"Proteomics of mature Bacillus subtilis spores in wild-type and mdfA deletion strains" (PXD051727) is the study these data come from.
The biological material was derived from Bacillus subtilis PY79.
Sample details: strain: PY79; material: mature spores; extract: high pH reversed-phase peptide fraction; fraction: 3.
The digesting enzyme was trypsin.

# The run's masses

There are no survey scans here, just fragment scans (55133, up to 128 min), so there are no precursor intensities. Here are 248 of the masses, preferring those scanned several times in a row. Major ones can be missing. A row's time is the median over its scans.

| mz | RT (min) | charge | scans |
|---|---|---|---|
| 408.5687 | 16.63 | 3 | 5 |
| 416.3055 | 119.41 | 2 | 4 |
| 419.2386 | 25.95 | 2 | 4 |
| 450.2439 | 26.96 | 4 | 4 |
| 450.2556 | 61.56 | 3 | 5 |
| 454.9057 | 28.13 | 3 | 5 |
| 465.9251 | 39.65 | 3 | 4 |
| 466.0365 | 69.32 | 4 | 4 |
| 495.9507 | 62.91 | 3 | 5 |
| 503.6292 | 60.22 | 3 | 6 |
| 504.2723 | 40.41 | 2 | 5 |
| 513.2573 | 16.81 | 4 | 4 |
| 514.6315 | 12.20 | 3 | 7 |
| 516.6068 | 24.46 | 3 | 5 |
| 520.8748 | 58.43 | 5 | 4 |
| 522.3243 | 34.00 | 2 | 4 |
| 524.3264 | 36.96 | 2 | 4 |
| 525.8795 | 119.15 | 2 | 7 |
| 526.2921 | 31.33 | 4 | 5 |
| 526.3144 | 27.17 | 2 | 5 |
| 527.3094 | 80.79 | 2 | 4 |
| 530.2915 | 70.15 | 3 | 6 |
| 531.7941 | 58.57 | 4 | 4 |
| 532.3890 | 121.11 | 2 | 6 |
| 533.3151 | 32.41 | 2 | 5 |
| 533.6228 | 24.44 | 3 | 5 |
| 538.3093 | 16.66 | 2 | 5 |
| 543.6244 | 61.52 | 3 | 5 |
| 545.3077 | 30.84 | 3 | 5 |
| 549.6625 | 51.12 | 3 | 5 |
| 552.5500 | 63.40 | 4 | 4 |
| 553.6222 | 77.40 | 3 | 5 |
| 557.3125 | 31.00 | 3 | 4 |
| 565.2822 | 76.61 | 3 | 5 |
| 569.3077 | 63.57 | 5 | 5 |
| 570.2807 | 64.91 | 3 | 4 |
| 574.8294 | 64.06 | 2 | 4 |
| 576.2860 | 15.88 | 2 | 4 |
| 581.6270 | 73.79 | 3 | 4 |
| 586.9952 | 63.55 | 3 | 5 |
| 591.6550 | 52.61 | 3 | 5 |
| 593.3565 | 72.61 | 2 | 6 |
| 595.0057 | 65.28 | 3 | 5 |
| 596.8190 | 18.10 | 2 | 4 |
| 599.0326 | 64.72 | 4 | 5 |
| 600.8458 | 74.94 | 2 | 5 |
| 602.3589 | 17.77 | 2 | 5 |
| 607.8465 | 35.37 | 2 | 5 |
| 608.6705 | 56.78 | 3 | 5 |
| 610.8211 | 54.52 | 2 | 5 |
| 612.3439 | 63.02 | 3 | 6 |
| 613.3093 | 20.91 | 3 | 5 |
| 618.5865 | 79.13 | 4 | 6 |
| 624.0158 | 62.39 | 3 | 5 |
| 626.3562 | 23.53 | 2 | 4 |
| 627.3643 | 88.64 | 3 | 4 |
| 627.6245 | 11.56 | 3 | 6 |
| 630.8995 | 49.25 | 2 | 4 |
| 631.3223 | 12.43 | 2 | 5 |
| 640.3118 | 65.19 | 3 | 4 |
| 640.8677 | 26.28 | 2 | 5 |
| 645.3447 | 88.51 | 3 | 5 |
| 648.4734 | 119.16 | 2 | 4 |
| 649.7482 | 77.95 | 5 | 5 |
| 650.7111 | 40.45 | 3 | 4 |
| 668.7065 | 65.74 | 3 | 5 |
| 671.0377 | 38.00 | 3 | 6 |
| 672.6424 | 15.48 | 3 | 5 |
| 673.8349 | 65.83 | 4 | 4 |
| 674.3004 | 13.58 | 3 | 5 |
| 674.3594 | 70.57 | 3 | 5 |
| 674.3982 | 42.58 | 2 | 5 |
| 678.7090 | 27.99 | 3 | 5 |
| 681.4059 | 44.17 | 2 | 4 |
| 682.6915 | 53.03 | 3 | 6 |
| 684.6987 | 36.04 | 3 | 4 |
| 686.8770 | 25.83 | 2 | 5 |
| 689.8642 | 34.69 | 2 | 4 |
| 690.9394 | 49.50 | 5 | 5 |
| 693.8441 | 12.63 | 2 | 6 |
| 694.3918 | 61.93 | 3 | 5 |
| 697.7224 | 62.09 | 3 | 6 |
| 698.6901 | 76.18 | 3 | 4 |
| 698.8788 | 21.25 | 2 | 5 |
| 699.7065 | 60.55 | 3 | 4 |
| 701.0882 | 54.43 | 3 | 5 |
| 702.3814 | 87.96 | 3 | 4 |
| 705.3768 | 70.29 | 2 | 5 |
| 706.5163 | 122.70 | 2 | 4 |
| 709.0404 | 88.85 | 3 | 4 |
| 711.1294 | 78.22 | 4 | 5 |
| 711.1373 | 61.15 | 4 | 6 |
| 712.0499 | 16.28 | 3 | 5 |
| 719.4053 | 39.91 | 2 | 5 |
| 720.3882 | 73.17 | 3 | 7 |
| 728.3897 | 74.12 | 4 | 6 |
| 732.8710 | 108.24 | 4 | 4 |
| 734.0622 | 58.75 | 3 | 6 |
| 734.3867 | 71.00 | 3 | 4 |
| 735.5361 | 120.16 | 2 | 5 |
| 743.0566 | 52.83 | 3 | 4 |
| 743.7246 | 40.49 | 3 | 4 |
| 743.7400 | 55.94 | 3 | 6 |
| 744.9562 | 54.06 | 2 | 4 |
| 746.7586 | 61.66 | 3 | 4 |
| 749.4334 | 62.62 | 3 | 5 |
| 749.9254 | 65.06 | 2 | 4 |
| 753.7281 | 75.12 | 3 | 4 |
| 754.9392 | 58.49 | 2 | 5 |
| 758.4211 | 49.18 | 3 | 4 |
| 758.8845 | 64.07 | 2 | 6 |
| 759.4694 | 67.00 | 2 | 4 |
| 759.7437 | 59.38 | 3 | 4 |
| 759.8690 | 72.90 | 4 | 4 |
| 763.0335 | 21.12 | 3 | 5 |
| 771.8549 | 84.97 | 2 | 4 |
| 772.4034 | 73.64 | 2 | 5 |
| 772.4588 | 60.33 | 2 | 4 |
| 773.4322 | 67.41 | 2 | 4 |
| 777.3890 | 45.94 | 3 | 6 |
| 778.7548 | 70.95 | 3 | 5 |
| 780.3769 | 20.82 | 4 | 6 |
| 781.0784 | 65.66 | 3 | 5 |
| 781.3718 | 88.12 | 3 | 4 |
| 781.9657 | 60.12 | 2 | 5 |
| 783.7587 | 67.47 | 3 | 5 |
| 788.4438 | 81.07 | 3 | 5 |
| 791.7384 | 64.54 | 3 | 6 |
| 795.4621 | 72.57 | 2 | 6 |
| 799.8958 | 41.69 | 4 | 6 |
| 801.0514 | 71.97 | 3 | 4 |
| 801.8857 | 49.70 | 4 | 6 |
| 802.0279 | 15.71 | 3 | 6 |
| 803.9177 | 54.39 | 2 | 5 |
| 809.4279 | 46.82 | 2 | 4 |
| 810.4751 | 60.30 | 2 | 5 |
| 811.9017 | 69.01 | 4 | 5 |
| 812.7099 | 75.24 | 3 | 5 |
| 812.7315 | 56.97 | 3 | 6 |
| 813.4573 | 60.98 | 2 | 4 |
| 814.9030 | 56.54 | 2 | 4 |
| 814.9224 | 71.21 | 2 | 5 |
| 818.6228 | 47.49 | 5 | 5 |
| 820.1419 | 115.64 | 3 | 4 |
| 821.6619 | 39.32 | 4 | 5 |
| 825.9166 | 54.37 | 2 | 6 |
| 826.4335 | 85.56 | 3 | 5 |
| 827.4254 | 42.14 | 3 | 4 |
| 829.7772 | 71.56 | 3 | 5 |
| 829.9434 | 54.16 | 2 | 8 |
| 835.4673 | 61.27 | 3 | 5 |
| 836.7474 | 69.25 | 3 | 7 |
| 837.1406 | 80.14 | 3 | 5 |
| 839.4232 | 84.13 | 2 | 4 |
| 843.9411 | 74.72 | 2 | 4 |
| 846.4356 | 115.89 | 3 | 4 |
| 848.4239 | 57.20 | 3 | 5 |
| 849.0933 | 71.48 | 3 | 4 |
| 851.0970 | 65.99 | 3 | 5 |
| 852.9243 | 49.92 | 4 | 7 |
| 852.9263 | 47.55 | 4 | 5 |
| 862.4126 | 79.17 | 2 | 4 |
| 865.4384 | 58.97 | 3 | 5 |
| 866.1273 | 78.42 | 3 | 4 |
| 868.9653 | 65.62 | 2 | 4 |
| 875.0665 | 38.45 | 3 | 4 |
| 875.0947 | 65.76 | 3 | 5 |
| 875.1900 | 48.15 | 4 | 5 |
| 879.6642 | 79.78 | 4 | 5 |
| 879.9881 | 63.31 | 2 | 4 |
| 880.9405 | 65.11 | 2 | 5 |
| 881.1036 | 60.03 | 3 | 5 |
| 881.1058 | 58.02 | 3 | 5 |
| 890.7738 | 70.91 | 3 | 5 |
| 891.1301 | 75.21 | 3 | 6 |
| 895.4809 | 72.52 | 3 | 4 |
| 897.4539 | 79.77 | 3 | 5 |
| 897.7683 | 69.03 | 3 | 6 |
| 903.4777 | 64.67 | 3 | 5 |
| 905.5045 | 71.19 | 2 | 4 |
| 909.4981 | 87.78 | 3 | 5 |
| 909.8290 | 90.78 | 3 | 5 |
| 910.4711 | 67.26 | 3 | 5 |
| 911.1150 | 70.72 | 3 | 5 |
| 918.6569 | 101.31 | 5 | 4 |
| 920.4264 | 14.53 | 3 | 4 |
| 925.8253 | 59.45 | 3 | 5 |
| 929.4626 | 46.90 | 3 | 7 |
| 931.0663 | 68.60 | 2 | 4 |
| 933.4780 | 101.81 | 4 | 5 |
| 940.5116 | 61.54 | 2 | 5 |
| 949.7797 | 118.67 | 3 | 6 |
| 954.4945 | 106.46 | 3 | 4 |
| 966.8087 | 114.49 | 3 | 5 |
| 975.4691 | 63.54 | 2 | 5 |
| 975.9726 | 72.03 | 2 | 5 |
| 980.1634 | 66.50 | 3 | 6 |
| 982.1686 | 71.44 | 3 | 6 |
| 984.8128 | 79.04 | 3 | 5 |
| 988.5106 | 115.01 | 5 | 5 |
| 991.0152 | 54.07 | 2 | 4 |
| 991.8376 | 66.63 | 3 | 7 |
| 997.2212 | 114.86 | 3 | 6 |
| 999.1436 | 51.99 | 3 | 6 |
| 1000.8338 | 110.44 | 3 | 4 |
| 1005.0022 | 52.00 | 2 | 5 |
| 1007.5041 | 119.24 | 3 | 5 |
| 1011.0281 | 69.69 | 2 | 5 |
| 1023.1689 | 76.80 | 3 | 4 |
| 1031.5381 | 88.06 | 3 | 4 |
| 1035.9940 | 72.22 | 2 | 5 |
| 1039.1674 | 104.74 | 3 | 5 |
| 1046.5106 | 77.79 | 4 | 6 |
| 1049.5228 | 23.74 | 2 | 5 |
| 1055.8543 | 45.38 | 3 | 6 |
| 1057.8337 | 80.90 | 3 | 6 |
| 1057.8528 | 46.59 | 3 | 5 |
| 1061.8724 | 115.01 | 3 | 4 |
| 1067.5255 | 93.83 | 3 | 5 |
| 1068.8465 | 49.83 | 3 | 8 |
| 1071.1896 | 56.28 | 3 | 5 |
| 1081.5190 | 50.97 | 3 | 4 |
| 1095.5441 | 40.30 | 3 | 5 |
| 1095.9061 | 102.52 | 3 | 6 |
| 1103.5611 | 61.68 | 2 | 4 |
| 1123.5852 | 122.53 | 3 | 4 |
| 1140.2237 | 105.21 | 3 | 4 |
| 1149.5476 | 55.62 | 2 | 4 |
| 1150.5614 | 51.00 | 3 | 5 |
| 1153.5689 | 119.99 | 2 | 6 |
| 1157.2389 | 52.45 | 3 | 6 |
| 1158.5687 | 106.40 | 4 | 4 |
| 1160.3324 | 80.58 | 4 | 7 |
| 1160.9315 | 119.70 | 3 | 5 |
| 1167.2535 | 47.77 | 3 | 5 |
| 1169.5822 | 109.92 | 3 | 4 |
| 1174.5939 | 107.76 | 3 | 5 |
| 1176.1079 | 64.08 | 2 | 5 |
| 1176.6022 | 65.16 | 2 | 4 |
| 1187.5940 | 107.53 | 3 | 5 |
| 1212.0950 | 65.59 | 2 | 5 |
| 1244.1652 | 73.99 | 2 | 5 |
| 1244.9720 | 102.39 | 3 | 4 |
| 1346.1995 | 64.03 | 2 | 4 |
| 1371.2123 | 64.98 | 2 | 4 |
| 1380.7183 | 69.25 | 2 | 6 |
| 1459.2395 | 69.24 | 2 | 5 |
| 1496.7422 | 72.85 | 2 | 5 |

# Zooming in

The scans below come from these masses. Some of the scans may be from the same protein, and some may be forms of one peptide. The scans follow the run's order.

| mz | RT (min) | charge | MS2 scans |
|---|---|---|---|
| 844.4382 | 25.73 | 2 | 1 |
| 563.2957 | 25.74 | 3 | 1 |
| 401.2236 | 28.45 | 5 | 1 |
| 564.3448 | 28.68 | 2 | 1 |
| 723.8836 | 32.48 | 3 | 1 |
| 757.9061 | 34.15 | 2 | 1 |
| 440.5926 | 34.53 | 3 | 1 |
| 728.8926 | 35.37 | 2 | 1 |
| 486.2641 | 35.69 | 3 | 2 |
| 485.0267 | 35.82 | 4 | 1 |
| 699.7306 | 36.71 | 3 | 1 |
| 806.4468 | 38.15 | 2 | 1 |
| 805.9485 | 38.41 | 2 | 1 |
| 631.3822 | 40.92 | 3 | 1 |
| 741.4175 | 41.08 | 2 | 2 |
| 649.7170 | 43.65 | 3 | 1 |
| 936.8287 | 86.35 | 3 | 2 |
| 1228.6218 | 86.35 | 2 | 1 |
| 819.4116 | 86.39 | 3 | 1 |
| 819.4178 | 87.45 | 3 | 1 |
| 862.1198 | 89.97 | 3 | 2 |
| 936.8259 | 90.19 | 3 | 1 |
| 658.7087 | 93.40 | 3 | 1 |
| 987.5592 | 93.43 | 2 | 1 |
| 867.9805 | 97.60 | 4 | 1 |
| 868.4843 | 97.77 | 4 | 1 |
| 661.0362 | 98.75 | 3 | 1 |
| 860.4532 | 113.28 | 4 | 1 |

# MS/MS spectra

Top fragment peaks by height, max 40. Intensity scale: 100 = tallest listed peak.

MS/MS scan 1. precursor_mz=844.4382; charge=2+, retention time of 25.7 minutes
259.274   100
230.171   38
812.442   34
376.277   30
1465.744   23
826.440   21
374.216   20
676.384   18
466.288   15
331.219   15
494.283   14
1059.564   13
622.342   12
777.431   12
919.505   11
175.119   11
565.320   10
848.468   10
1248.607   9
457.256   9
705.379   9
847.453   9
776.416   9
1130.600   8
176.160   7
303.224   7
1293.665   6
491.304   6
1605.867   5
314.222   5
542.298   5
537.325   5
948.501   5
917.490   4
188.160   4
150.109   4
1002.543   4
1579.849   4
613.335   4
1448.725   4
Assignment: [TMT6plex]-TYAGM[Oxidation]AATGQDK[TMT6plex]
Reliability: 99%
Also possible: none close
Protein: Acetylornithine aminotransferase (argD, P36839)
Peaks accounted for: 230.17 whole tag | 303.22 a1 | 331.22 b1 | 376.28 y1 | 466.29 a2 | 491.30 y2 | 494.28 b2 | 537.33 a3 | 565.32 b3 | 622.34 b4 | 676.38 y4 | 705.38 b5-CH4SO | 776.42 b6-CH4SO | 777.43 y5 | 812.44 p-CH4SO(2+) | 847.45 b7-CH4SO | 848.47 y6 | 919.51 y7 | 948.50 b8-CH4SO | 1002.54 y8-CH4SO | 1059.56 y9-CH4SO | 1130.60 y10-CH4SO | 1248.61 b11-CH4SO | 1293.67 y11-CH4SO

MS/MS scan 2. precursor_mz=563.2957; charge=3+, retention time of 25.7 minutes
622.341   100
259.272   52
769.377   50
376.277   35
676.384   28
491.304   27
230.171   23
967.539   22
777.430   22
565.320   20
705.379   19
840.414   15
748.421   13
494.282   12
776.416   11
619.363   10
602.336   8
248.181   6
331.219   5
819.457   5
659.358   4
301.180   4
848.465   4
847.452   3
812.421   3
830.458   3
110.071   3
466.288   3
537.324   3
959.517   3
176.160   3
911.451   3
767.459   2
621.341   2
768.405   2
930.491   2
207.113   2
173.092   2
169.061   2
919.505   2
Same neutral mass as scan 1, in a different charge state and at about the same time. The peaks in common include scan 1's b3, b4, y1, y2, y4, y5, y6 and y7.
Assignment: [TMT6plex]-TYAGM[Oxidation]AATGQDK[TMT6plex]
Reliability: 99%
Also possible: none close
Protein: Acetylornithine aminotransferase (argD, P36839)
Peaks accounted for: 173.09 AT internal | 230.17 whole tag | 301.18 y3-H2O(2+) | 331.22 b1 | 376.28 y1 | 466.29 a2 | 491.30 y2 | 494.28 b2 | 537.32 a3 | 565.32 b3 | 602.34 y3-NH3 | 619.36 y3 | 622.34 b4 | 659.36 y4-NH3 | 676.38 y4 | 705.38 b5-CH4SO | 769.38 b5 | 776.42 b6-CH4SO | 777.43 y5 | 812.42 a6 | 830.46 y6-H2O | 840.41 b6 | 847.45 b7-CH4SO | 848.47 y6 | 911.45 b7 | 919.51 y7

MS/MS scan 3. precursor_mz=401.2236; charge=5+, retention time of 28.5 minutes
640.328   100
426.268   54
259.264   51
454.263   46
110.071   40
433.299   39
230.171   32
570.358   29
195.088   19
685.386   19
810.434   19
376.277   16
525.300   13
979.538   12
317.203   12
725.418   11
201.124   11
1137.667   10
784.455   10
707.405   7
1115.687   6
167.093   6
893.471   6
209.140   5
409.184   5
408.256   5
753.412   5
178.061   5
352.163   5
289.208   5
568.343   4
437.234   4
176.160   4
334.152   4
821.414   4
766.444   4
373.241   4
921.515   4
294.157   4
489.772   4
Assignment: not identified

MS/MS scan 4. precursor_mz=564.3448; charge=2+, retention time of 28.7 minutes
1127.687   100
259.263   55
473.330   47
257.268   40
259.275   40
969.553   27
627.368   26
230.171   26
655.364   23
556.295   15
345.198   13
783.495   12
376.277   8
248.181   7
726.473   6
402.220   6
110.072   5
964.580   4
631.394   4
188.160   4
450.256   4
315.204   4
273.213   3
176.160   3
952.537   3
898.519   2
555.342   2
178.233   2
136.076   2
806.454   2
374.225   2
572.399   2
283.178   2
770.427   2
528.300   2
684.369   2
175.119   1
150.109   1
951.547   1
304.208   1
Assignment: [TMT6plex]-DGPGVPK[TMT6plex]
Reliability: 99%
Also possible: none close
Protein: Glutathione-independent formaldehyde dehydrogenase (yycR, Q45604)
Peaks accounted for: 230.17 whole tag | 345.20 b1 | 374.23 a2 | 376.28 y1 | 402.22 b2 | 473.33 y2 | 528.30 a4 | 555.34 p-H2O(2+) | 556.30 b4 | 572.40 y3 | 627.37 a5 | 655.36 b5 | 726.47 y5 | 783.50 y6 | 1127.69 p

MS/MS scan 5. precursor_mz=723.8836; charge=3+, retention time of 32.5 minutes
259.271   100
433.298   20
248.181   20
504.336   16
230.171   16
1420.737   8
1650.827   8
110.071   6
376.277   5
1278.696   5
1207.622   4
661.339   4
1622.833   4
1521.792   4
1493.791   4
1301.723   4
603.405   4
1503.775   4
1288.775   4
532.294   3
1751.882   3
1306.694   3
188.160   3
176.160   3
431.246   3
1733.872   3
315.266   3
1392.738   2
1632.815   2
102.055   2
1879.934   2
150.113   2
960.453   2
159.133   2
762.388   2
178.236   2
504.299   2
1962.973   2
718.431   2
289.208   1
Assignment: no reliable match

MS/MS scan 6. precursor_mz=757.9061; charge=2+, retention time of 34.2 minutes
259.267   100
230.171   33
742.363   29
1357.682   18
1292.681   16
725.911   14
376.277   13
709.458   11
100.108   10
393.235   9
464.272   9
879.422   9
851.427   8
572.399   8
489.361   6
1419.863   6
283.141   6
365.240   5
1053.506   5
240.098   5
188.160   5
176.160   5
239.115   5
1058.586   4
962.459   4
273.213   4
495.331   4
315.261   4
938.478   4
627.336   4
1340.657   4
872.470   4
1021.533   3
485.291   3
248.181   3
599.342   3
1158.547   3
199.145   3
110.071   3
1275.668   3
Assignment: [TMT6plex]-YAYDHM[Oxidation]IK[TMT6plex]
Reliability: 99%
Also possible: none close
Protein: Peptidoglycan-N-acetylmuramic acid deacetylase PdaA (pdaA, O34928)
Peaks accounted for: 110.07 imm. H | 230.17 whole tag | 365.24 a1 | 376.28 y1 | 393.24 b1 | 464.27 b2 | 489.36 y2 | 572.40 y3-CH4SO | 599.34 a3 | 627.34 b3 | 709.46 y4-CH4SO | 725.91 p-CH4SO(2+) | 742.36 b4 | 851.43 a5 | 879.42 b5 | 962.46 b6-CH4SO | 1058.59 y7-CH4SO

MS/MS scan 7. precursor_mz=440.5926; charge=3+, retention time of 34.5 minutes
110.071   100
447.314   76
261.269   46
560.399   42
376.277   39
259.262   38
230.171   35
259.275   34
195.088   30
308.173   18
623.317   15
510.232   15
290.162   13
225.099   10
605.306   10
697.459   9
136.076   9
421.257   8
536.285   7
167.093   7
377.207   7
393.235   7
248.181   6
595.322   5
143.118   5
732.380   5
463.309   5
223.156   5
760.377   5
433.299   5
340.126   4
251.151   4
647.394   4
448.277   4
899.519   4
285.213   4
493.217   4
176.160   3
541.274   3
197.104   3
Assignment: [TMT6plex]-AFM[Oxidation]FAGAK[TMT6plex] with an M+3 precursor
Reliability: 50%
Also possible: none close
Protein: Uncharacterized protein YpgQ (ypgQ, P54168), if the peptide is right
Peaks accounted for: 230.17 whole tag | 376.28 y1 | 447.31 y2 | 448.28 b2 | 595.32 b3

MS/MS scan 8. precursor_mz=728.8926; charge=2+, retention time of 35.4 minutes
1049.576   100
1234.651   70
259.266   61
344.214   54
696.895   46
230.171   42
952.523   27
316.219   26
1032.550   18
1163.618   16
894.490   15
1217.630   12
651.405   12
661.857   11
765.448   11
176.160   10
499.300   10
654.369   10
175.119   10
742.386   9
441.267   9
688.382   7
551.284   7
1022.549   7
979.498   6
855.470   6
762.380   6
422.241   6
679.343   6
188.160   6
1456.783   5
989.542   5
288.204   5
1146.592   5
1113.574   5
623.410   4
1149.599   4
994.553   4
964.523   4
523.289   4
Assignment: [TMT6plex]-NPPINEQM[Oxidation]LR
Reliability: 99%
Also possible: none close
Protein: UPF0154 protein YneF (yneF, P45708)
Peaks accounted for: 175.12 y1 | 230.17 whole tag | 288.20 y2 | 316.22 a1 | 344.21 b1 | 422.24 PPIN internal | 441.27 b2 | 499.30 y4-CH4SO | 551.28 PPINE internal | 623.41 a4 | 651.41 b4 | 679.34 PPINEQ internal | 696.90 p-CH4SO(2+) | 742.39 y6-CH4SO | 765.45 b5 | 855.47 y7-CH4SO | 894.49 b6 | 952.52 y8-CH4SO | 994.55 a7 | 1022.55 b7 | 1049.58 y9-CH4SO | 1113.57 y9 | 1456.78 p

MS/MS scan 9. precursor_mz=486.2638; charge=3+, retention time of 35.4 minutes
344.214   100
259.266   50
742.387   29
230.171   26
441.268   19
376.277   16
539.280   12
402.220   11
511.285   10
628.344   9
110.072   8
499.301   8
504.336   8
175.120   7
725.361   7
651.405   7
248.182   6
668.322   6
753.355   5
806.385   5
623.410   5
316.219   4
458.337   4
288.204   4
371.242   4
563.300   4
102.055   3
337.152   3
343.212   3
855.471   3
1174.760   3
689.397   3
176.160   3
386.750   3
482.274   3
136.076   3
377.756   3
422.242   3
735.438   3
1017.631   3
Same neutral mass as scan 8, at another charge and at about the same time. Shared peaks include that scan's b1, b2, b4, y1 and y2.
Assignment: [TMT6plex]-NPPINEQM[Oxidation]LR
Reliability: 99%
Also possible: none close
Protein: UPF0154 protein YneF (yneF, P45708)
Peaks accounted for: 102.06 imm. E | 175.12 y1 | 230.17 whole tag | 288.20 y2 | 316.22 a1 | 344.21 b1 | 371.24 y3-CH4SO | 422.24 PPIN internal | 441.27 b2 | 499.30 y4-CH4SO | 563.30 y4 | 623.41 a4 | 628.34 y5-CH4SO | 651.41 b4 | 742.39 y6-CH4SO | 806.39 y6 | 855.47 y7-CH4SO

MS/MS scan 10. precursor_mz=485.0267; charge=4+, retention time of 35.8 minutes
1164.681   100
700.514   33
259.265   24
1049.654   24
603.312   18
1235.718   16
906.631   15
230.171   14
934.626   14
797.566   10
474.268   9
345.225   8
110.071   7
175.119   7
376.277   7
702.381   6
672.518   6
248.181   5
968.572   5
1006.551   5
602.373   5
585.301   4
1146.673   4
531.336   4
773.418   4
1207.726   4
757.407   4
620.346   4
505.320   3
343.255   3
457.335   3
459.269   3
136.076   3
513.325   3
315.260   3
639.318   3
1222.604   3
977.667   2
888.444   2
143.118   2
Assignment: [TMT6plex]-IK[TMT6plex]PHDDAVEEGIR
Reliability: 99%
Also possible: none close
Protein: UPF0421 protein YgaE (ygaE, P71083)
Peaks accounted for: 110.07 imm. H | 175.12 y1 | 230.17 whole tag | 315.26 a1 | 343.26 b1 | 345.23 y3 | 474.27 y4 | 585.30 y5-H2O | 603.31 y5 | 672.52 a2 | 700.51 b2 | 702.38 y6 | 773.42 y7 | 797.57 b3 | 888.44 y8 | 906.63 a4 | 934.63 b4 | 1049.65 b5 | 1146.67 b6-H2O | 1164.68 b6 | 1207.73 a7 | 1235.72 b7

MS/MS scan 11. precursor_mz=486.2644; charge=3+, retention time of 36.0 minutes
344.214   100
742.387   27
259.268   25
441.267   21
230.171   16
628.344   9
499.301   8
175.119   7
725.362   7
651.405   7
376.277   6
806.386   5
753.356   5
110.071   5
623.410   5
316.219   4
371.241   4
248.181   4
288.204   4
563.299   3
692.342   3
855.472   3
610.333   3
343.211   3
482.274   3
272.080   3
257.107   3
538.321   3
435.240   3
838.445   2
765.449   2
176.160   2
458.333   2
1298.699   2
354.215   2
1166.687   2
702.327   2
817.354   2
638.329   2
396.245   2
The same neutral mass as scan 8, in a different charge state. Recurring here: scan 8's b1, b2, b4, b5, y1 and y2.
Assignment: [TMT6plex]-NPPINEQM[Oxidation]LR
Reliability: 99%
Also possible: none close
Protein: UPF0154 protein YneF (yneF, P45708)
Peaks accounted for: 175.12 y1 | 230.17 whole tag | 288.20 y2 | 316.22 a1 | 344.21 b1 | 371.24 y3-CH4SO | 435.24 y3 | 441.27 b2 | 499.30 y4-CH4SO | 538.32 b3 | 563.30 y4 | 623.41 a4 | 628.34 y5-CH4SO | 651.41 b4 | 692.34 y5 | 742.39 y6-CH4SO | 765.45 b5 | 806.39 y6 | 855.47 y7-CH4SO

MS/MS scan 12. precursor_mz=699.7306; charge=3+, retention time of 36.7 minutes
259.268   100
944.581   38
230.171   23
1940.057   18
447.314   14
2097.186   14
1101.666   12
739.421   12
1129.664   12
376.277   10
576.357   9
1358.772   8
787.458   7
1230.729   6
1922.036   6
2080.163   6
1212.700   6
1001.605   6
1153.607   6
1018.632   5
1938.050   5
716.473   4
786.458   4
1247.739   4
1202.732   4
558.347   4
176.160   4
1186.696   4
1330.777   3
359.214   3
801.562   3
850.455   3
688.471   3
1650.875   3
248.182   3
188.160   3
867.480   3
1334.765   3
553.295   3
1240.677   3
Assignment: [TMT6plex]-EK[TMT6plex]LDGQTQYEAK[TMT6plex]
Reliability: 99%
Also possible: none close
Protein: Cell shape-determining protein MreC (mreC, Q01466)
Peaks accounted for: 230.17 whole tag | 359.21 b1 | 376.28 y1 | 447.31 y2 | 558.35 y3-H2O | 576.36 y3 | 688.47 a2 | 716.47 b2 | 739.42 y4 | 801.56 a3 | 850.46 y5-NH3 | 867.48 y5 | 944.58 b4 | 1001.61 b5 | 1101.67 a6 | 1129.66 b6 | 1153.61 y8 | 1212.70 b7-H2O | 1330.78 a8 | 1358.77 b8 | 1650.88 b10 | 2097.19 p

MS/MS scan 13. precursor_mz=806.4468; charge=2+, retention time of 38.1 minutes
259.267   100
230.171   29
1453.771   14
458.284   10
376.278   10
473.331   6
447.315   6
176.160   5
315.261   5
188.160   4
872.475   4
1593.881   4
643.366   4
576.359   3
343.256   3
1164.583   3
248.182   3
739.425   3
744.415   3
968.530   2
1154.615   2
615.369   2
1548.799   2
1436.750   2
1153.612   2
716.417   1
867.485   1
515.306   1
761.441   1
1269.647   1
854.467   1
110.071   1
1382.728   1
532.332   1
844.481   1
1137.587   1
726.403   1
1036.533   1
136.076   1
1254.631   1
Assignment: [TMT6plex]-LDGQTQYEAK[TMT6plex] with an M+1 precursor
Reliability: 99%
Also possible: none close
Protein: Cell shape-determining protein MreC (mreC, Q01466)
Peaks accounted for: 136.08 imm. Y | 230.17 whole tag | 315.26 a1 | 343.26 b1 | 376.28 y1 | 447.32 y2 | 458.28 b2 | 515.31 b3 | 576.36 y3 | 615.37 a4 | 643.37 b4 | 716.42 a5 | 726.40 b5-H2O | 739.43 y4 | 744.42 b5 | 844.48 a6 | 854.47 b6-H2O | 867.49 y5 | 872.48 b6 | 968.53 y6 | 1153.61 y8 | 1154.62 y8 isotope | 1164.58 b8

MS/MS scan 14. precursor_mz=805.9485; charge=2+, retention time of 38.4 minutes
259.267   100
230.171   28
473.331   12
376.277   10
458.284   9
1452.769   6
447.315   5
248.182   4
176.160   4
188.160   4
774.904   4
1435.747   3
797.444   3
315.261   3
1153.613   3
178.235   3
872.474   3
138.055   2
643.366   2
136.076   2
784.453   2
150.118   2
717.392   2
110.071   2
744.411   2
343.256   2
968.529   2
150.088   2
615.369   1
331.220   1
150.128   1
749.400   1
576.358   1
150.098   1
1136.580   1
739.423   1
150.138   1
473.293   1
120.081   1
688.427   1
Against scan 12, this peptide measures about 486.29 Da lighter. The peaks in common include that scan's y1, y2, y3, y4 and y8. Shifted by that mass: scan 12's b4 to 458.28 (b2 here), b6 to 643.37 (b4 here), b8 to 872.47 (b6 here).
Assignment: [TMT6plex]-LDGQTQYEAK[TMT6plex]
Reliability: 90%
Also possible: none close
Protein: Cell shape-determining protein MreC (mreC, Q01466)
Peaks accounted for: 136.08 imm. Y | 230.17 whole tag | 315.26 a1 | 343.26 b1 | 376.28 y1 | 447.32 y2 | 458.28 b2 | 576.36 y3 | 615.37 a4 | 643.37 b4 | 739.42 y4 | 744.41 b5 | 872.47 b6 | 968.53 y6 | 1136.58 y8-NH3 | 1153.61 y8

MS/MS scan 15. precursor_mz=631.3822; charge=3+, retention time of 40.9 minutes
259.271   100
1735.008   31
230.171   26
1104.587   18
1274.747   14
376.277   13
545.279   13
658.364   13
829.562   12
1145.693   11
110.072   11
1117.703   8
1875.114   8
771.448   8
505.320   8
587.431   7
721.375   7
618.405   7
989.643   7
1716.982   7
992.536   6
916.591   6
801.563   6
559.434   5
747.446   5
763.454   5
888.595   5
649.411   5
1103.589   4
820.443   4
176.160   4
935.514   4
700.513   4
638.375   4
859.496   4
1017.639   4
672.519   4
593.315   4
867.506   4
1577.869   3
Assignment: [TMT6plex]-K[TMT6plex]IESTQELEK[TMT6plex]
Reliability: 99%
Also possible: none close
Protein: Thioredoxin-like protein YtpP (ytpP, O34357)
Peaks accounted for: 230.17 whole tag | 376.28 y1 | 505.32 y2 | 559.43 a1 | 587.43 b1 | 618.41 y3 | 672.52 a2 | 700.51 b2 | 747.45 y4 | 801.56 a3 | 829.56 b3 | 888.60 a4 | 916.59 b4 | 989.64 a5 | 1017.64 b5 | 1117.70 a6 | 1145.69 b6 | 1274.75 b7
Further peaks fit a co-eluting peptide: [TMT6plex]-DAEIIYGHNATTK[TMT6plex] (3+, m/z 631.02): 545.28 b3 | 649.41 y4 | 658.36 b4 | 763.45 y5 | 771.45 b5

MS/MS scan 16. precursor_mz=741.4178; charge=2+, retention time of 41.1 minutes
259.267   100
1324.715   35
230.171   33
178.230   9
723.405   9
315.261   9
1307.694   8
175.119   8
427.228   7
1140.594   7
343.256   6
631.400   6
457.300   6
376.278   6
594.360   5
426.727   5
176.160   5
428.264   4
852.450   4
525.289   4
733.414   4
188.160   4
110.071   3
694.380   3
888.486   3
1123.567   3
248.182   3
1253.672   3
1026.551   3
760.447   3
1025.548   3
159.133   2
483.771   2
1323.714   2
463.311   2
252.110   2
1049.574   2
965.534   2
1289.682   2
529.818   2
Assignment: [TMT6plex]-LNHEELTQLR
Reliability: 99%
Also possible: none close
Protein: Putative phosphatase YhcW (yhcW, P54607)
Peaks accounted for: 110.07 imm. H | 175.12 y1 | 230.17 whole tag | 315.26 a1 | 343.26 b1 | 426.73 b5(2+) | 457.30 b2 | 594.36 b3 | 723.41 b4 | 852.45 b5 | 888.49 y7 | 965.53 b6 | 1025.55 y8 | 1026.55 y8 isotope

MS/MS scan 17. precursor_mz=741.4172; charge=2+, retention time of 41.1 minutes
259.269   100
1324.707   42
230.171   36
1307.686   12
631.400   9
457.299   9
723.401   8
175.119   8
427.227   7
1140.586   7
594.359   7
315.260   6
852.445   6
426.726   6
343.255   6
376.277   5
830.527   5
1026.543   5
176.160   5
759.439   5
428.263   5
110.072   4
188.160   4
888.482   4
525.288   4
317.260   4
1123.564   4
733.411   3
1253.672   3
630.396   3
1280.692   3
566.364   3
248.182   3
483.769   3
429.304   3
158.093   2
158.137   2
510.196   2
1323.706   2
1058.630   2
The same precursor as scan 16 and at about the same time. Recurring here: that scan's b1, b2, b3, b4, b5, b5(2+), y1 and y7.
Assignment: [TMT6plex]-LNHEELTQLR
Reliability: 99%
Also possible: none close
Protein: Putative phosphatase YhcW (yhcW, P54607)
Peaks accounted for: 110.07 imm. H | 158.09 y1-NH3 | 175.12 y1 | 230.17 whole tag | 315.26 a1 | 343.26 b1 | 426.73 b5(2+) | 429.30 a2 | 457.30 b2 | 510.20 NHEE internal | 566.36 a3 | 594.36 b3 | 630.40 y5 | 723.40 b4 | 759.44 y6 | 852.45 b5 | 888.48 y7

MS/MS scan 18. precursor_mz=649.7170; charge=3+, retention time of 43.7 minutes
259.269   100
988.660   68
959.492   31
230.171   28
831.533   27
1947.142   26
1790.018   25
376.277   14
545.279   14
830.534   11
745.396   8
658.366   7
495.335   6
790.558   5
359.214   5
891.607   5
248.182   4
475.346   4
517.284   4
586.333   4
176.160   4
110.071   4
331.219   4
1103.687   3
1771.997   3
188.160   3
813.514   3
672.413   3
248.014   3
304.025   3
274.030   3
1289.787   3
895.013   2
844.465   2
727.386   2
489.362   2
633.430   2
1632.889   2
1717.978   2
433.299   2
Assignment: [TMT6plex]-EGEISVDPTGK[TMT6plex]K[TMT6plex]
Reliability: 99%
Also possible: none close
Protein: Uncharacterized protein YlxR (ylxR, P32728)
Peaks accounted for: 230.17 whole tag | 331.22 a1 | 359.21 b1 | 376.28 y1 | 517.28 a3 | 545.28 b3 | 658.37 b4 | 727.39 b5-H2O | 745.40 b5 | 790.56 y3 | 844.47 b6 | 891.61 y4 | 959.49 b7 | 988.66 y5 | 1103.69 y6 | 1289.79 y8 | 1947.14 p

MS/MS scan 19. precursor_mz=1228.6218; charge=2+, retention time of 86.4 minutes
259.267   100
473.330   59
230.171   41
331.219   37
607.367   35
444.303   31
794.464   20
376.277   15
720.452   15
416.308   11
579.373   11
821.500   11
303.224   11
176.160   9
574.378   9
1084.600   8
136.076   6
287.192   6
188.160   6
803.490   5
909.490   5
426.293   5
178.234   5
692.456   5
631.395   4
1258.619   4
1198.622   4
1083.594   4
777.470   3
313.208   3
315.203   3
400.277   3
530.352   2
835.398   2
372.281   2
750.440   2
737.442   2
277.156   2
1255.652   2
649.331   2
Assignment: [TMT6plex]-TIYLTFDN[Deamidated]GYEN[Deamidated]GYTPK[TMT6plex]
Reliability: 98%
Also possible: none close
Protein: Peptidoglycan-N-acetylmuramic acid deacetylase PdaA (pdaA, O34928)
Peaks accounted for: 136.08 imm. Y | 230.17 whole tag | 277.16 IY internal | 303.22 a1 | 331.22 b1 | 376.28 y1 | 416.31 a2 | 426.29 b2-H2O | 444.30 b2 | 473.33 y2 | 574.38 y3 | 579.37 a3 | 607.37 b3 | 692.46 a4 | 720.45 b4 | 737.44 y4 | 794.46 y5 | 803.49 b5-H2O | 821.50 b5 | 909.49 y6 | 1083.59 b7 | 1198.62 b8 | 1255.65 b9 | 1258.62 y9

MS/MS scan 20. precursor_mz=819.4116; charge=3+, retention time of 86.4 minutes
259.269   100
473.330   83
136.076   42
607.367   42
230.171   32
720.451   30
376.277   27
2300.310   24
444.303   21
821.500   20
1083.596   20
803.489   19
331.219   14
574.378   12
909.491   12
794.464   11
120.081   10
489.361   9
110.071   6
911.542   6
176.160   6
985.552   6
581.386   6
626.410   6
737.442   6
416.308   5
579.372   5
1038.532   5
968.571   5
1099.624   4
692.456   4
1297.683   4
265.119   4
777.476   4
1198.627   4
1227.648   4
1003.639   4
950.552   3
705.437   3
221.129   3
The same neutral mass as scan 19, at another charge and at about the same time. The peaks in common include that scan's b7, b8, y1, y2, y3, y4, y5 and y6.
Assignment: [TMT6plex]-TIYLTFDN[Deamidated]GYEN[Deamidated]GYTPK[TMT6plex]
Reliability: 98%
Also possible: none close
Protein: Peptidoglycan-N-acetylmuramic acid deacetylase PdaA (pdaA, O34928)
Peaks accounted for: 120.08 imm. F | 136.08 imm. Y | 230.17 whole tag | 265.12 YT internal | 331.22 b1 | 376.28 y1 | 416.31 a2 | 444.30 b2 | 473.33 y2 | 574.38 y3 | 579.37 a3 | 607.37 b3 | 692.46 a4 | 720.45 b4 | 737.44 y4 | 794.46 y5 | 803.49 b5-H2O | 821.50 b5 | 909.49 y6 | 950.55 b6-H2O | 968.57 b6 | 1038.53 y7 | 1083.60 b7 | 1198.63 b8

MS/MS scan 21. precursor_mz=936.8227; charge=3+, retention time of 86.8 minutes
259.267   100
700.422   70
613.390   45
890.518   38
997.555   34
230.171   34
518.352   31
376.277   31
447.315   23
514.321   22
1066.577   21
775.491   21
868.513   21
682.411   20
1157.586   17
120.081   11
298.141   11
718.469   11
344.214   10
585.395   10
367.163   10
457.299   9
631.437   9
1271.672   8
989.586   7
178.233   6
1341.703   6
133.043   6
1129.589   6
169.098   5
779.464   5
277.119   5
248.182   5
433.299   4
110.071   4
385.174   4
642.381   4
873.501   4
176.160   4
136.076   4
Assignment: [TMT6plex]-NLGVSPAEC[Carbamidomethyl]LAFEDSVN[Deamidated]GSIAAK[TMT6plex]
Reliability: 99%
Also possible: none close
Protein: Putative phosphatase YhcW (yhcW, P54607)
Peaks accounted for: 120.08 imm. F | 133.04 imm. C(cam) | 169.10 PA internal | 230.17 whole tag | 277.12 FE internal | 298.14 PAE internal | 344.21 b1 | 376.28 y1 | 385.17 SPAE internal | 447.32 y2 | 457.30 b2 | 514.32 b3 | 518.35 y3 | 585.40 a4 | 613.39 b4 | 631.44 y4 | 682.41 b5-H2O | 700.42 b5 | 718.47 y5 | 775.49 y6 | 779.46 b6-H2O | 868.51 b7 | 890.52 y7 | 989.59 y8 | 997.56 b8 | 1129.59 a9 | 1157.59 b9 | 1341.70 b11

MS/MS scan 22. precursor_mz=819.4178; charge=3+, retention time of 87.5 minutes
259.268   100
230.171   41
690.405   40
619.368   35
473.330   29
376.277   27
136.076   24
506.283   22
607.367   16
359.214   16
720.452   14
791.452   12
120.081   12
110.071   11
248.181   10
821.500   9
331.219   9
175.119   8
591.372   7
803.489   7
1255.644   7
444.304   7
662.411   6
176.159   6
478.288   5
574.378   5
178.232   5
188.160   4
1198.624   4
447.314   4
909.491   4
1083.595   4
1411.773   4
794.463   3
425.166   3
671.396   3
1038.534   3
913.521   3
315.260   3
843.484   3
Same neutral mass as scan 19, at another charge. Shared peaks include that scan's b7, b8, b9, y1, y2, y3, y5 and y6.
Assignment: [TMT6plex]-TIYLTFDN[Deamidated]GYEN[Deamidated]GYTPK[TMT6plex]
Reliability: 98%
Also possible: none close
Protein: Peptidoglycan-N-acetylmuramic acid deacetylase PdaA (pdaA, O34928)
Peaks accounted for: 120.08 imm. F | 136.08 imm. Y | 230.17 whole tag | 331.22 b1 | 376.28 y1 | 444.30 b2 | 473.33 y2 | 574.38 y3 | 607.37 b3 | 720.45 b4 | 794.46 y5 | 803.49 b5-H2O | 821.50 b5 | 909.49 y6 | 1038.53 y7 | 1083.60 b7 | 1198.62 b8 | 1255.64 b9

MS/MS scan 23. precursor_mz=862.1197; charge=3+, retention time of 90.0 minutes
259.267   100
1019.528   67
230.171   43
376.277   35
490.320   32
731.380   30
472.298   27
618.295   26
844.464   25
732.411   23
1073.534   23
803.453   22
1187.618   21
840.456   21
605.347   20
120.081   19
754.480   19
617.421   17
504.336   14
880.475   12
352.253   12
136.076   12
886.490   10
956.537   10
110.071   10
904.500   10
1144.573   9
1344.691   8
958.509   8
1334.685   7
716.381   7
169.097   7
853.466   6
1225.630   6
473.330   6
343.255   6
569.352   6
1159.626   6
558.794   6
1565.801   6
Assignment: [TMT6plex]-LEPYATDPAFIEQFQN[Deamidated]NK[TMT6plex]
Reliability: 95%
Also possible: none close
Protein: Glycogen phosphorylase (glgP, P39123)
Peaks accounted for: 120.08 imm. F | 136.08 imm. Y | 169.10 PA internal | 230.17 whole tag | 343.26 b1 | 376.28 y1 | 472.30 b2 | 490.32 y2 | 569.35 b3 | 605.35 y3 | 716.38 y4-NH3 | 732.41 b4 | 803.45 b5 | 880.48 y5 | 886.49 b6-H2O | 904.50 b6 | 1019.53 b7 | 1159.63 a9 | 1187.62 b9 | 1334.69 b10

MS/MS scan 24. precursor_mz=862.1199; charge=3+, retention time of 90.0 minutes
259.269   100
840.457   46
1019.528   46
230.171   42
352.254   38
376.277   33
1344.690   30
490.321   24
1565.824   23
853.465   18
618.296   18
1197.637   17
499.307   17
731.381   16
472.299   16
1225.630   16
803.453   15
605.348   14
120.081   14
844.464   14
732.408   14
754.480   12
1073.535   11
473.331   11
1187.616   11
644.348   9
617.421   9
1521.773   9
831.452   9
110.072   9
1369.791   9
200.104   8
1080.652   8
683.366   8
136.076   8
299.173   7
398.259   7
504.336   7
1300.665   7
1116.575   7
The same precursor as scan 23 and at about the same time. Recurring here: scan 23's b2, b4, b5, b7, b9, y1, y2 and y3.
Assignment: [TMT6plex]-LEPYATDPAFIEQFQN[Deamidated]NK[TMT6plex]
Reliability: 95%
Also possible: none close
Protein: Glycogen phosphorylase (glgP, P39123)
Peaks accounted for: 120.08 imm. F | 136.08 imm. Y | 230.17 whole tag | 376.28 y1 | 472.30 b2 | 490.32 y2 | 605.35 y3 | 732.41 b4 | 803.45 b5 | 1019.53 b7 | 1116.58 b8 | 1187.62 b9 | 1565.82 y11

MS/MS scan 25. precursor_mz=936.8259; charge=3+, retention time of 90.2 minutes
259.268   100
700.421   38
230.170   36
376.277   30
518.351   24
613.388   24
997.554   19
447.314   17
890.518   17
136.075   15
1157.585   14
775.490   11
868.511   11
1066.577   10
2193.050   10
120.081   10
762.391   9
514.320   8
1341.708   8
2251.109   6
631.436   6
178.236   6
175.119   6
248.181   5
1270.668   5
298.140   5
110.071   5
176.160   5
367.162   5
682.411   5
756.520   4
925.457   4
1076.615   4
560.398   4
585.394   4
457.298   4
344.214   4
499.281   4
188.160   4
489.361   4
Same precursor as scan 21, but 3 min later. Shared peaks include scan 21's b9, b11, y1, y2, y3, y4, y6 and y7.
Assignment: [TMT6plex]-NLGVSPAEC[Carbamidomethyl]LAFEDSVN[Deamidated]GSIAAK[TMT6plex]
Reliability: 99%
Also possible: none close
Protein: Putative phosphatase YhcW (yhcW, P54607)
Peaks accounted for: 120.08 imm. F | 230.17 whole tag | 298.14 PAE internal | 344.21 b1 | 376.28 y1 | 447.31 y2 | 457.30 b2 | 514.32 b3 | 518.35 y3 | 585.39 a4 | 613.39 b4 | 631.44 y4 | 682.41 b5-H2O | 700.42 b5 | 775.49 y6 | 868.51 b7 | 890.52 y7 | 997.55 b8 | 1076.62 y9 | 1157.59 b9 | 1270.67 b10 | 1341.71 b11

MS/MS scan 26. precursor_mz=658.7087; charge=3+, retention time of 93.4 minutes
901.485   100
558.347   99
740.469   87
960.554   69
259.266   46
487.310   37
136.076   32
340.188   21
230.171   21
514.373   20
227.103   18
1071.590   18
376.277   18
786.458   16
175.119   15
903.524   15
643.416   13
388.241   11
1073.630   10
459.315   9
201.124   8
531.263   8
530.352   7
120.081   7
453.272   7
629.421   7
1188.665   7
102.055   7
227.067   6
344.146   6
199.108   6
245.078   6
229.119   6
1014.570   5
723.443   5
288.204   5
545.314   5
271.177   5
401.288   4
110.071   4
Assignment: [TMT6plex]-GTVAVEDIGYPELILR
Reliability: 99%
Also possible: none close
Protein: Glutathione-independent formaldehyde dehydrogenase (yycR, Q45604)
Peaks accounted for: 102.06 imm. E | 136.08 imm. Y | 175.12 y1 | 199.11 PE-CO internal | 201.12 TV internal | 227.07 ED-H2O internal | 227.10 PE internal | 229.12 VE internal | 230.17 whole tag | 245.08 ED internal | 271.18 y2-NH3 | 288.20 y2 | 340.19 PEL internal | 344.15 VED internal | 388.24 b2 | 401.29 y3 | 453.27 PELI internal | 459.32 a3 | 487.31 b3 | 514.37 y4 | 530.35 a4 | 558.35 b4 | 643.42 y5 | 723.44 y6-NH3 | 740.47 y6 | 786.46 b6 | 901.49 b7 | 903.52 y7 | 960.55 y8 | 1014.57 b8 | 1071.59 b9 | 1073.63 y9 | 1188.67 y10

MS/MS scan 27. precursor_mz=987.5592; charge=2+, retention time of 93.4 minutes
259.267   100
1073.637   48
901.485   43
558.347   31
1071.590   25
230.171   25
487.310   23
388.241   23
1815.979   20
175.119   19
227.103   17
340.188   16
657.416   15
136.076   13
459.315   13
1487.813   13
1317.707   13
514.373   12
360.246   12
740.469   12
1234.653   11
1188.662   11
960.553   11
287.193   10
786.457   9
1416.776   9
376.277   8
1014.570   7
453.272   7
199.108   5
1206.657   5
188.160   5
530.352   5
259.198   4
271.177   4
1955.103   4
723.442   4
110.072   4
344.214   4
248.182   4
Same neutral mass as scan 26, in a different charge state and at about the same time. The peaks in common include that scan's b8, b9, y1, y4, y6, y8, y9 and y10.
Assignment: [TMT6plex]-GTVAVEDIGYPELILR
Reliability: 99%
Also possible: none close
Protein: Glutathione-independent formaldehyde dehydrogenase (yycR, Q45604)
Peaks accounted for: 136.08 imm. Y | 175.12 y1 | 199.11 PE-CO internal | 227.10 PE internal | 230.17 whole tag | 259.20 a1 | 271.18 y2-NH3 | 287.19 b1 | 340.19 PEL internal | 360.25 a2 | 388.24 b2 | 453.27 PELI internal | 459.32 a3 | 487.31 b3 | 514.37 y4 | 530.35 a4 | 558.35 b4 | 657.42 b5 | 723.44 y6-NH3 | 740.47 y6 | 786.46 b6 | 901.49 b7 | 960.55 y8 | 1014.57 b8 | 1071.59 b9 | 1073.64 y9 | 1188.66 y10 | 1206.66 a10 | 1234.65 b10 | 1317.71 y11 | 1416.78 y12 | 1487.81 y13

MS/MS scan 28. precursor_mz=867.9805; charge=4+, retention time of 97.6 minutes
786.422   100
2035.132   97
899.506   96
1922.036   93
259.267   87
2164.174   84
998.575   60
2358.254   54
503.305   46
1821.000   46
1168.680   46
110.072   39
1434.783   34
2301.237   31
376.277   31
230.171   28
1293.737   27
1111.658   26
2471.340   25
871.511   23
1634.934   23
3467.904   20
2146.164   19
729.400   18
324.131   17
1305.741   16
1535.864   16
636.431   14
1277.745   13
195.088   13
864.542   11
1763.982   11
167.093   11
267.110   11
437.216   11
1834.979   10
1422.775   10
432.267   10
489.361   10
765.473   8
Assignment: [TMT6plex]-TTAPEGLVLGHEITGEVIETGRDVEFIK[TMT6plex]
Reliability: 99%
Also possible: none close
Protein: Glutathione-independent formaldehyde dehydrogenase (yycR, Q45604)
Peaks accounted for: 110.07 imm. H | 167.09 GH-CO internal | 195.09 GH internal | 230.17 whole tag | 267.11 HE internal | 324.13 GHE internal | 376.28 y1 | 432.27 b2 | 437.22 LGHE internal | 489.36 y2 | 503.31 b3 | 636.43 y3 | 729.40 b5 | 765.47 y4 | 786.42 b6 | 864.54 y5 | 871.51 a7 | 899.51 b7 | 998.58 b8 | 1111.66 b9 | 1168.68 b10 | 1277.75 a11 | 1293.74 y9 | 1305.74 b11 | 1422.78 y10 | 1434.78 b12 | 1535.86 y11 | 1634.93 y12 | 1763.98 y13 | 1821.00 y14 | 1834.98 b16 | 1922.04 y15 | 2035.13 y16 | 2146.16 y17-H2O | 2164.17 y17 | 2301.24 y18 | 2358.25 y19 | 2471.34 y20

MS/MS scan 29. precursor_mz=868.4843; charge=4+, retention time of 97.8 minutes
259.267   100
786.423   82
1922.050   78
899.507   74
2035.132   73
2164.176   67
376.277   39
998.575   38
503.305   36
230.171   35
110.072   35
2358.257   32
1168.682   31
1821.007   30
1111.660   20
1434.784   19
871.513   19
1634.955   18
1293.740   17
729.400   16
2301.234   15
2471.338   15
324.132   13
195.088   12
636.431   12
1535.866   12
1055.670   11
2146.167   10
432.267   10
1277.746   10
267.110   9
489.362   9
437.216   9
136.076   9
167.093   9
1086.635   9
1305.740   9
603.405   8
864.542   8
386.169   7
Assignment: [TMT6plex]-TTAPEGLVLGHEITGEVIETGRDVEFIK[TMT6plex] with an M+2 precursor
Reliability: 99%
Also possible: none close
Protein: Glutathione-independent formaldehyde dehydrogenase (yycR, Q45604)
Peaks accounted for: 110.07 imm. H | 167.09 GH-CO internal | 195.09 GH internal | 230.17 whole tag | 267.11 HE internal | 324.13 GHE internal | 376.28 y1 | 432.27 b2 | 437.22 LGHE internal | 489.36 y2 | 503.31 b3 | 636.43 y3 | 729.40 b5 | 786.42 b6 | 864.54 y5 | 871.51 a7 | 899.51 b7 | 998.58 b8 | 1111.66 b9 | 1168.68 b10 | 1277.75 a11 | 1293.74 y9 | 1305.74 b11 | 1434.78 b12 | 1535.87 y11 | 1821.01 y14 | 1922.05 y15 | 2035.13 y16 | 2146.17 y17-H2O | 2164.18 y17 | 2301.23 y18 | 2358.26 y19 | 2471.34 y20

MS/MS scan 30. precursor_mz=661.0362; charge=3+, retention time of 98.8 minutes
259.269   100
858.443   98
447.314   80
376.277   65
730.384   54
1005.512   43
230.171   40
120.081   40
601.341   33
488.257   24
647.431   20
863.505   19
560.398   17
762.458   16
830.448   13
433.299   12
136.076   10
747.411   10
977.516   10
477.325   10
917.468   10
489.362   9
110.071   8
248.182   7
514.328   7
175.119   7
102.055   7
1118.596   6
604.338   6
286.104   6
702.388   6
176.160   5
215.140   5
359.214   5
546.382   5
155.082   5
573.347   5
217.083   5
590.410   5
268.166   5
Assignment: [TMT6plex]-EEIEQFLTDSLAK[TMT6plex]
Reliability: 99%
Also possible: none close
Protein: Thioredoxin-like protein YtpP (ytpP, O34357)
Peaks accounted for: 102.06 imm. E | 120.08 imm. F | 215.14 LT internal | 217.08 TD internal | 230.17 whole tag | 359.21 b1 | 376.28 y1 | 447.31 y2 | 488.26 b2 | 560.40 y3 | 573.35 a3 | 601.34 b3 | 647.43 y4 | 702.39 a4 | 730.38 b4 | 762.46 y5 | 830.45 a5 | 858.44 b5 | 863.51 y6 | 977.52 a6 | 1005.51 b6 | 1118.60 b7

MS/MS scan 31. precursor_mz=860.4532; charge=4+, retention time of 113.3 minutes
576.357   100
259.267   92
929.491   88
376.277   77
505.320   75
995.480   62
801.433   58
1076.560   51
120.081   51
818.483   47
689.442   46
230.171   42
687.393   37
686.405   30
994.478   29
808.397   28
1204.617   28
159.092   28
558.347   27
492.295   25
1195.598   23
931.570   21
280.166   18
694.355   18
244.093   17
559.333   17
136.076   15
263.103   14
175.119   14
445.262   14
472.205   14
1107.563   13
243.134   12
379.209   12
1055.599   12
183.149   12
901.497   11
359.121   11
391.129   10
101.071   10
Assignment: [TMT6plex]-NTLQN[Deamidated]QFQSQIDDQIFDELLELAEK[TMT6plex]
Reliability: 75%
Also possible: [TMT6plex]-NTLQ[Deamidated]NQFQSQIDDQIFDELLELAEK[TMT6plex] (confidence 20%)
The doubt is over which residue is modified.
Protein: Uncharacterized protein YlxR (ylxR, P32728)
Fragments explained for the first candidate: 101.07 imm. Q | 120.08 imm. F | 230.17 whole tag | 243.13 EL internal | 244.09 QN[Deamidated] internal | 263.10 FD internal | 280.17 y3-NH3(2+) | 359.12 DDQ internal | 376.28 y1 | 445.26 b2 | 472.21 QIDD internal | 505.32 y2 | 558.35 b3 | 559.33 y3-NH3 | 576.36 y3 | 686.41 b4 | 689.44 y4 | 801.43 b5 | 818.48 y5 | 901.50 a6 | 929.49 b6 | 931.57 y6 | 1076.56 b7 | 1204.62 b8

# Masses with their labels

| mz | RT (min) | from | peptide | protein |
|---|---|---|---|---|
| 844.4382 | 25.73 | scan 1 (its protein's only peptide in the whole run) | [TMT6plex]-TYAGM[Oxidation]AATGQDK[TMT6plex] | argD (rests on one peptide) |
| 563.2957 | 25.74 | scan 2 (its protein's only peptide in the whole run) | [TMT6plex]-TYAGM[Oxidation]AATGQDK[TMT6plex] | argD (rests on one peptide) |
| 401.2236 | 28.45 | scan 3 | no label | - |
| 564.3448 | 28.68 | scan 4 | [TMT6plex]-DGPGVPK[TMT6plex] | yycR |
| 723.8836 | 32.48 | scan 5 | no label | - |
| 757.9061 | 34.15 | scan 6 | [TMT6plex]-YAYDHM[Oxidation]IK[TMT6plex] | pdaA |
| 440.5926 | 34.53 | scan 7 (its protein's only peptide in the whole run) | [TMT6plex]-AFM[Oxidation]FAGAK[TMT6plex] with an M+3 precursor (uncertain) | ypgQ, if the peptide is right (rests on one peptide) |
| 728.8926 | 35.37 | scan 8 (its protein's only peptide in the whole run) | [TMT6plex]-NPPINEQM[Oxidation]LR | yneF (rests on one peptide) |
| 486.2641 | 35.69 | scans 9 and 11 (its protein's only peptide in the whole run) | [TMT6plex]-NPPINEQM[Oxidation]LR | yneF (rests on one peptide) |
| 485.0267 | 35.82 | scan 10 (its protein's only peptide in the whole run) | [TMT6plex]-IK[TMT6plex]PHDDAVEEGIR | ygaE (rests on one peptide) |
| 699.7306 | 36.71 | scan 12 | [TMT6plex]-EK[TMT6plex]LDGQTQYEAK[TMT6plex] | mreC |
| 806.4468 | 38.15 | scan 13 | [TMT6plex]-LDGQTQYEAK[TMT6plex] with an M+1 precursor | mreC |
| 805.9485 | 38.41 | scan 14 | [TMT6plex]-LDGQTQYEAK[TMT6plex] | mreC |
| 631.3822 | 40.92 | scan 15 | [TMT6plex]-K[TMT6plex]IESTQELEK[TMT6plex] | ytpP |
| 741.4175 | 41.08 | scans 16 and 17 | [TMT6plex]-LNHEELTQLR | yhcW |
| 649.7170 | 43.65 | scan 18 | [TMT6plex]-EGEISVDPTGK[TMT6plex]K[TMT6plex] | ylxR |
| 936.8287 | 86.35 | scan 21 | [TMT6plex]-NLGVSPAEC[Carbamidomethyl]LAFEDSVN[Deamidated]GSIAAK[TMT6plex] | yhcW |
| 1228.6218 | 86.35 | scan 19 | [TMT6plex]-TIYLTFDN[Deamidated]GYEN[Deamidated]GYTPK[TMT6plex] | pdaA |
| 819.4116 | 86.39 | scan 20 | [TMT6plex]-TIYLTFDN[Deamidated]GYEN[Deamidated]GYTPK[TMT6plex] | pdaA |
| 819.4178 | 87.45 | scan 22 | [TMT6plex]-TIYLTFDN[Deamidated]GYEN[Deamidated]GYTPK[TMT6plex] | pdaA |
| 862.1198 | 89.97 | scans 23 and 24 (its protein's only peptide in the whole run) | [TMT6plex]-LEPYATDPAFIEQFQN[Deamidated]NK[TMT6plex] | glgP (rests on one peptide) |
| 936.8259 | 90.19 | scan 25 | [TMT6plex]-NLGVSPAEC[Carbamidomethyl]LAFEDSVN[Deamidated]GSIAAK[TMT6plex] | yhcW |
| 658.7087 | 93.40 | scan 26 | [TMT6plex]-GTVAVEDIGYPELILR | yycR |
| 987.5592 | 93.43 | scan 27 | [TMT6plex]-GTVAVEDIGYPELILR | yycR |
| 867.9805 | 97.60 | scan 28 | [TMT6plex]-TTAPEGLVLGHEITGEVIETGRDVEFIK[TMT6plex] | yycR |
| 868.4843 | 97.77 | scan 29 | [TMT6plex]-TTAPEGLVLGHEITGEVIETGRDVEFIK[TMT6plex] with an M+2 precursor | yycR |
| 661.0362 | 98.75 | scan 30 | [TMT6plex]-EEIEQFLTDSLAK[TMT6plex] | ytpP |
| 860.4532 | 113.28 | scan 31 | [TMT6plex]-NTLQN[Deamidated]QFQSQIDDQIFDELLELAEK[TMT6plex] (site uncertain) | ylxR |

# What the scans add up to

- Scans 4, 26, 27, 28 and 29: 3 peptides of Glutathione-independent formaldehyde dehydrogenase (yycR, Q45604). These scans cover residues 18-40 and 72-99 of its 408 residues.
- Scans 6, 19, 20 and 22: 2 peptides of Peptidoglycan-N-acetylmuramic acid deacetylase PdaA (pdaA, O34928). These scans cover residues 67-83 and 204-211 of its 263 residues.
- Scans 12, 13 and 14: 2 peptides of Cell shape-determining protein MreC (mreC, Q01466). These scans cover residues 77-88 of its 290 residues.
- Scans 15 and 30: 2 peptides of Thioredoxin-like protein YtpP (ytpP, O34357). These scans cover residues 3-12 and 94-106 of its 107 residues.
- Scans 16, 17, 21 and 25: 2 peptides of Putative phosphatase YhcW (yhcW, P54607). These scans cover residues 64-73 and 153-175 of its 220 residues.
- Scans 18 and 31: 2 peptides of Uncharacterized protein YlxR (ylxR, P32728). These scans cover residues 32-43 and 64-88 of its 91 residues.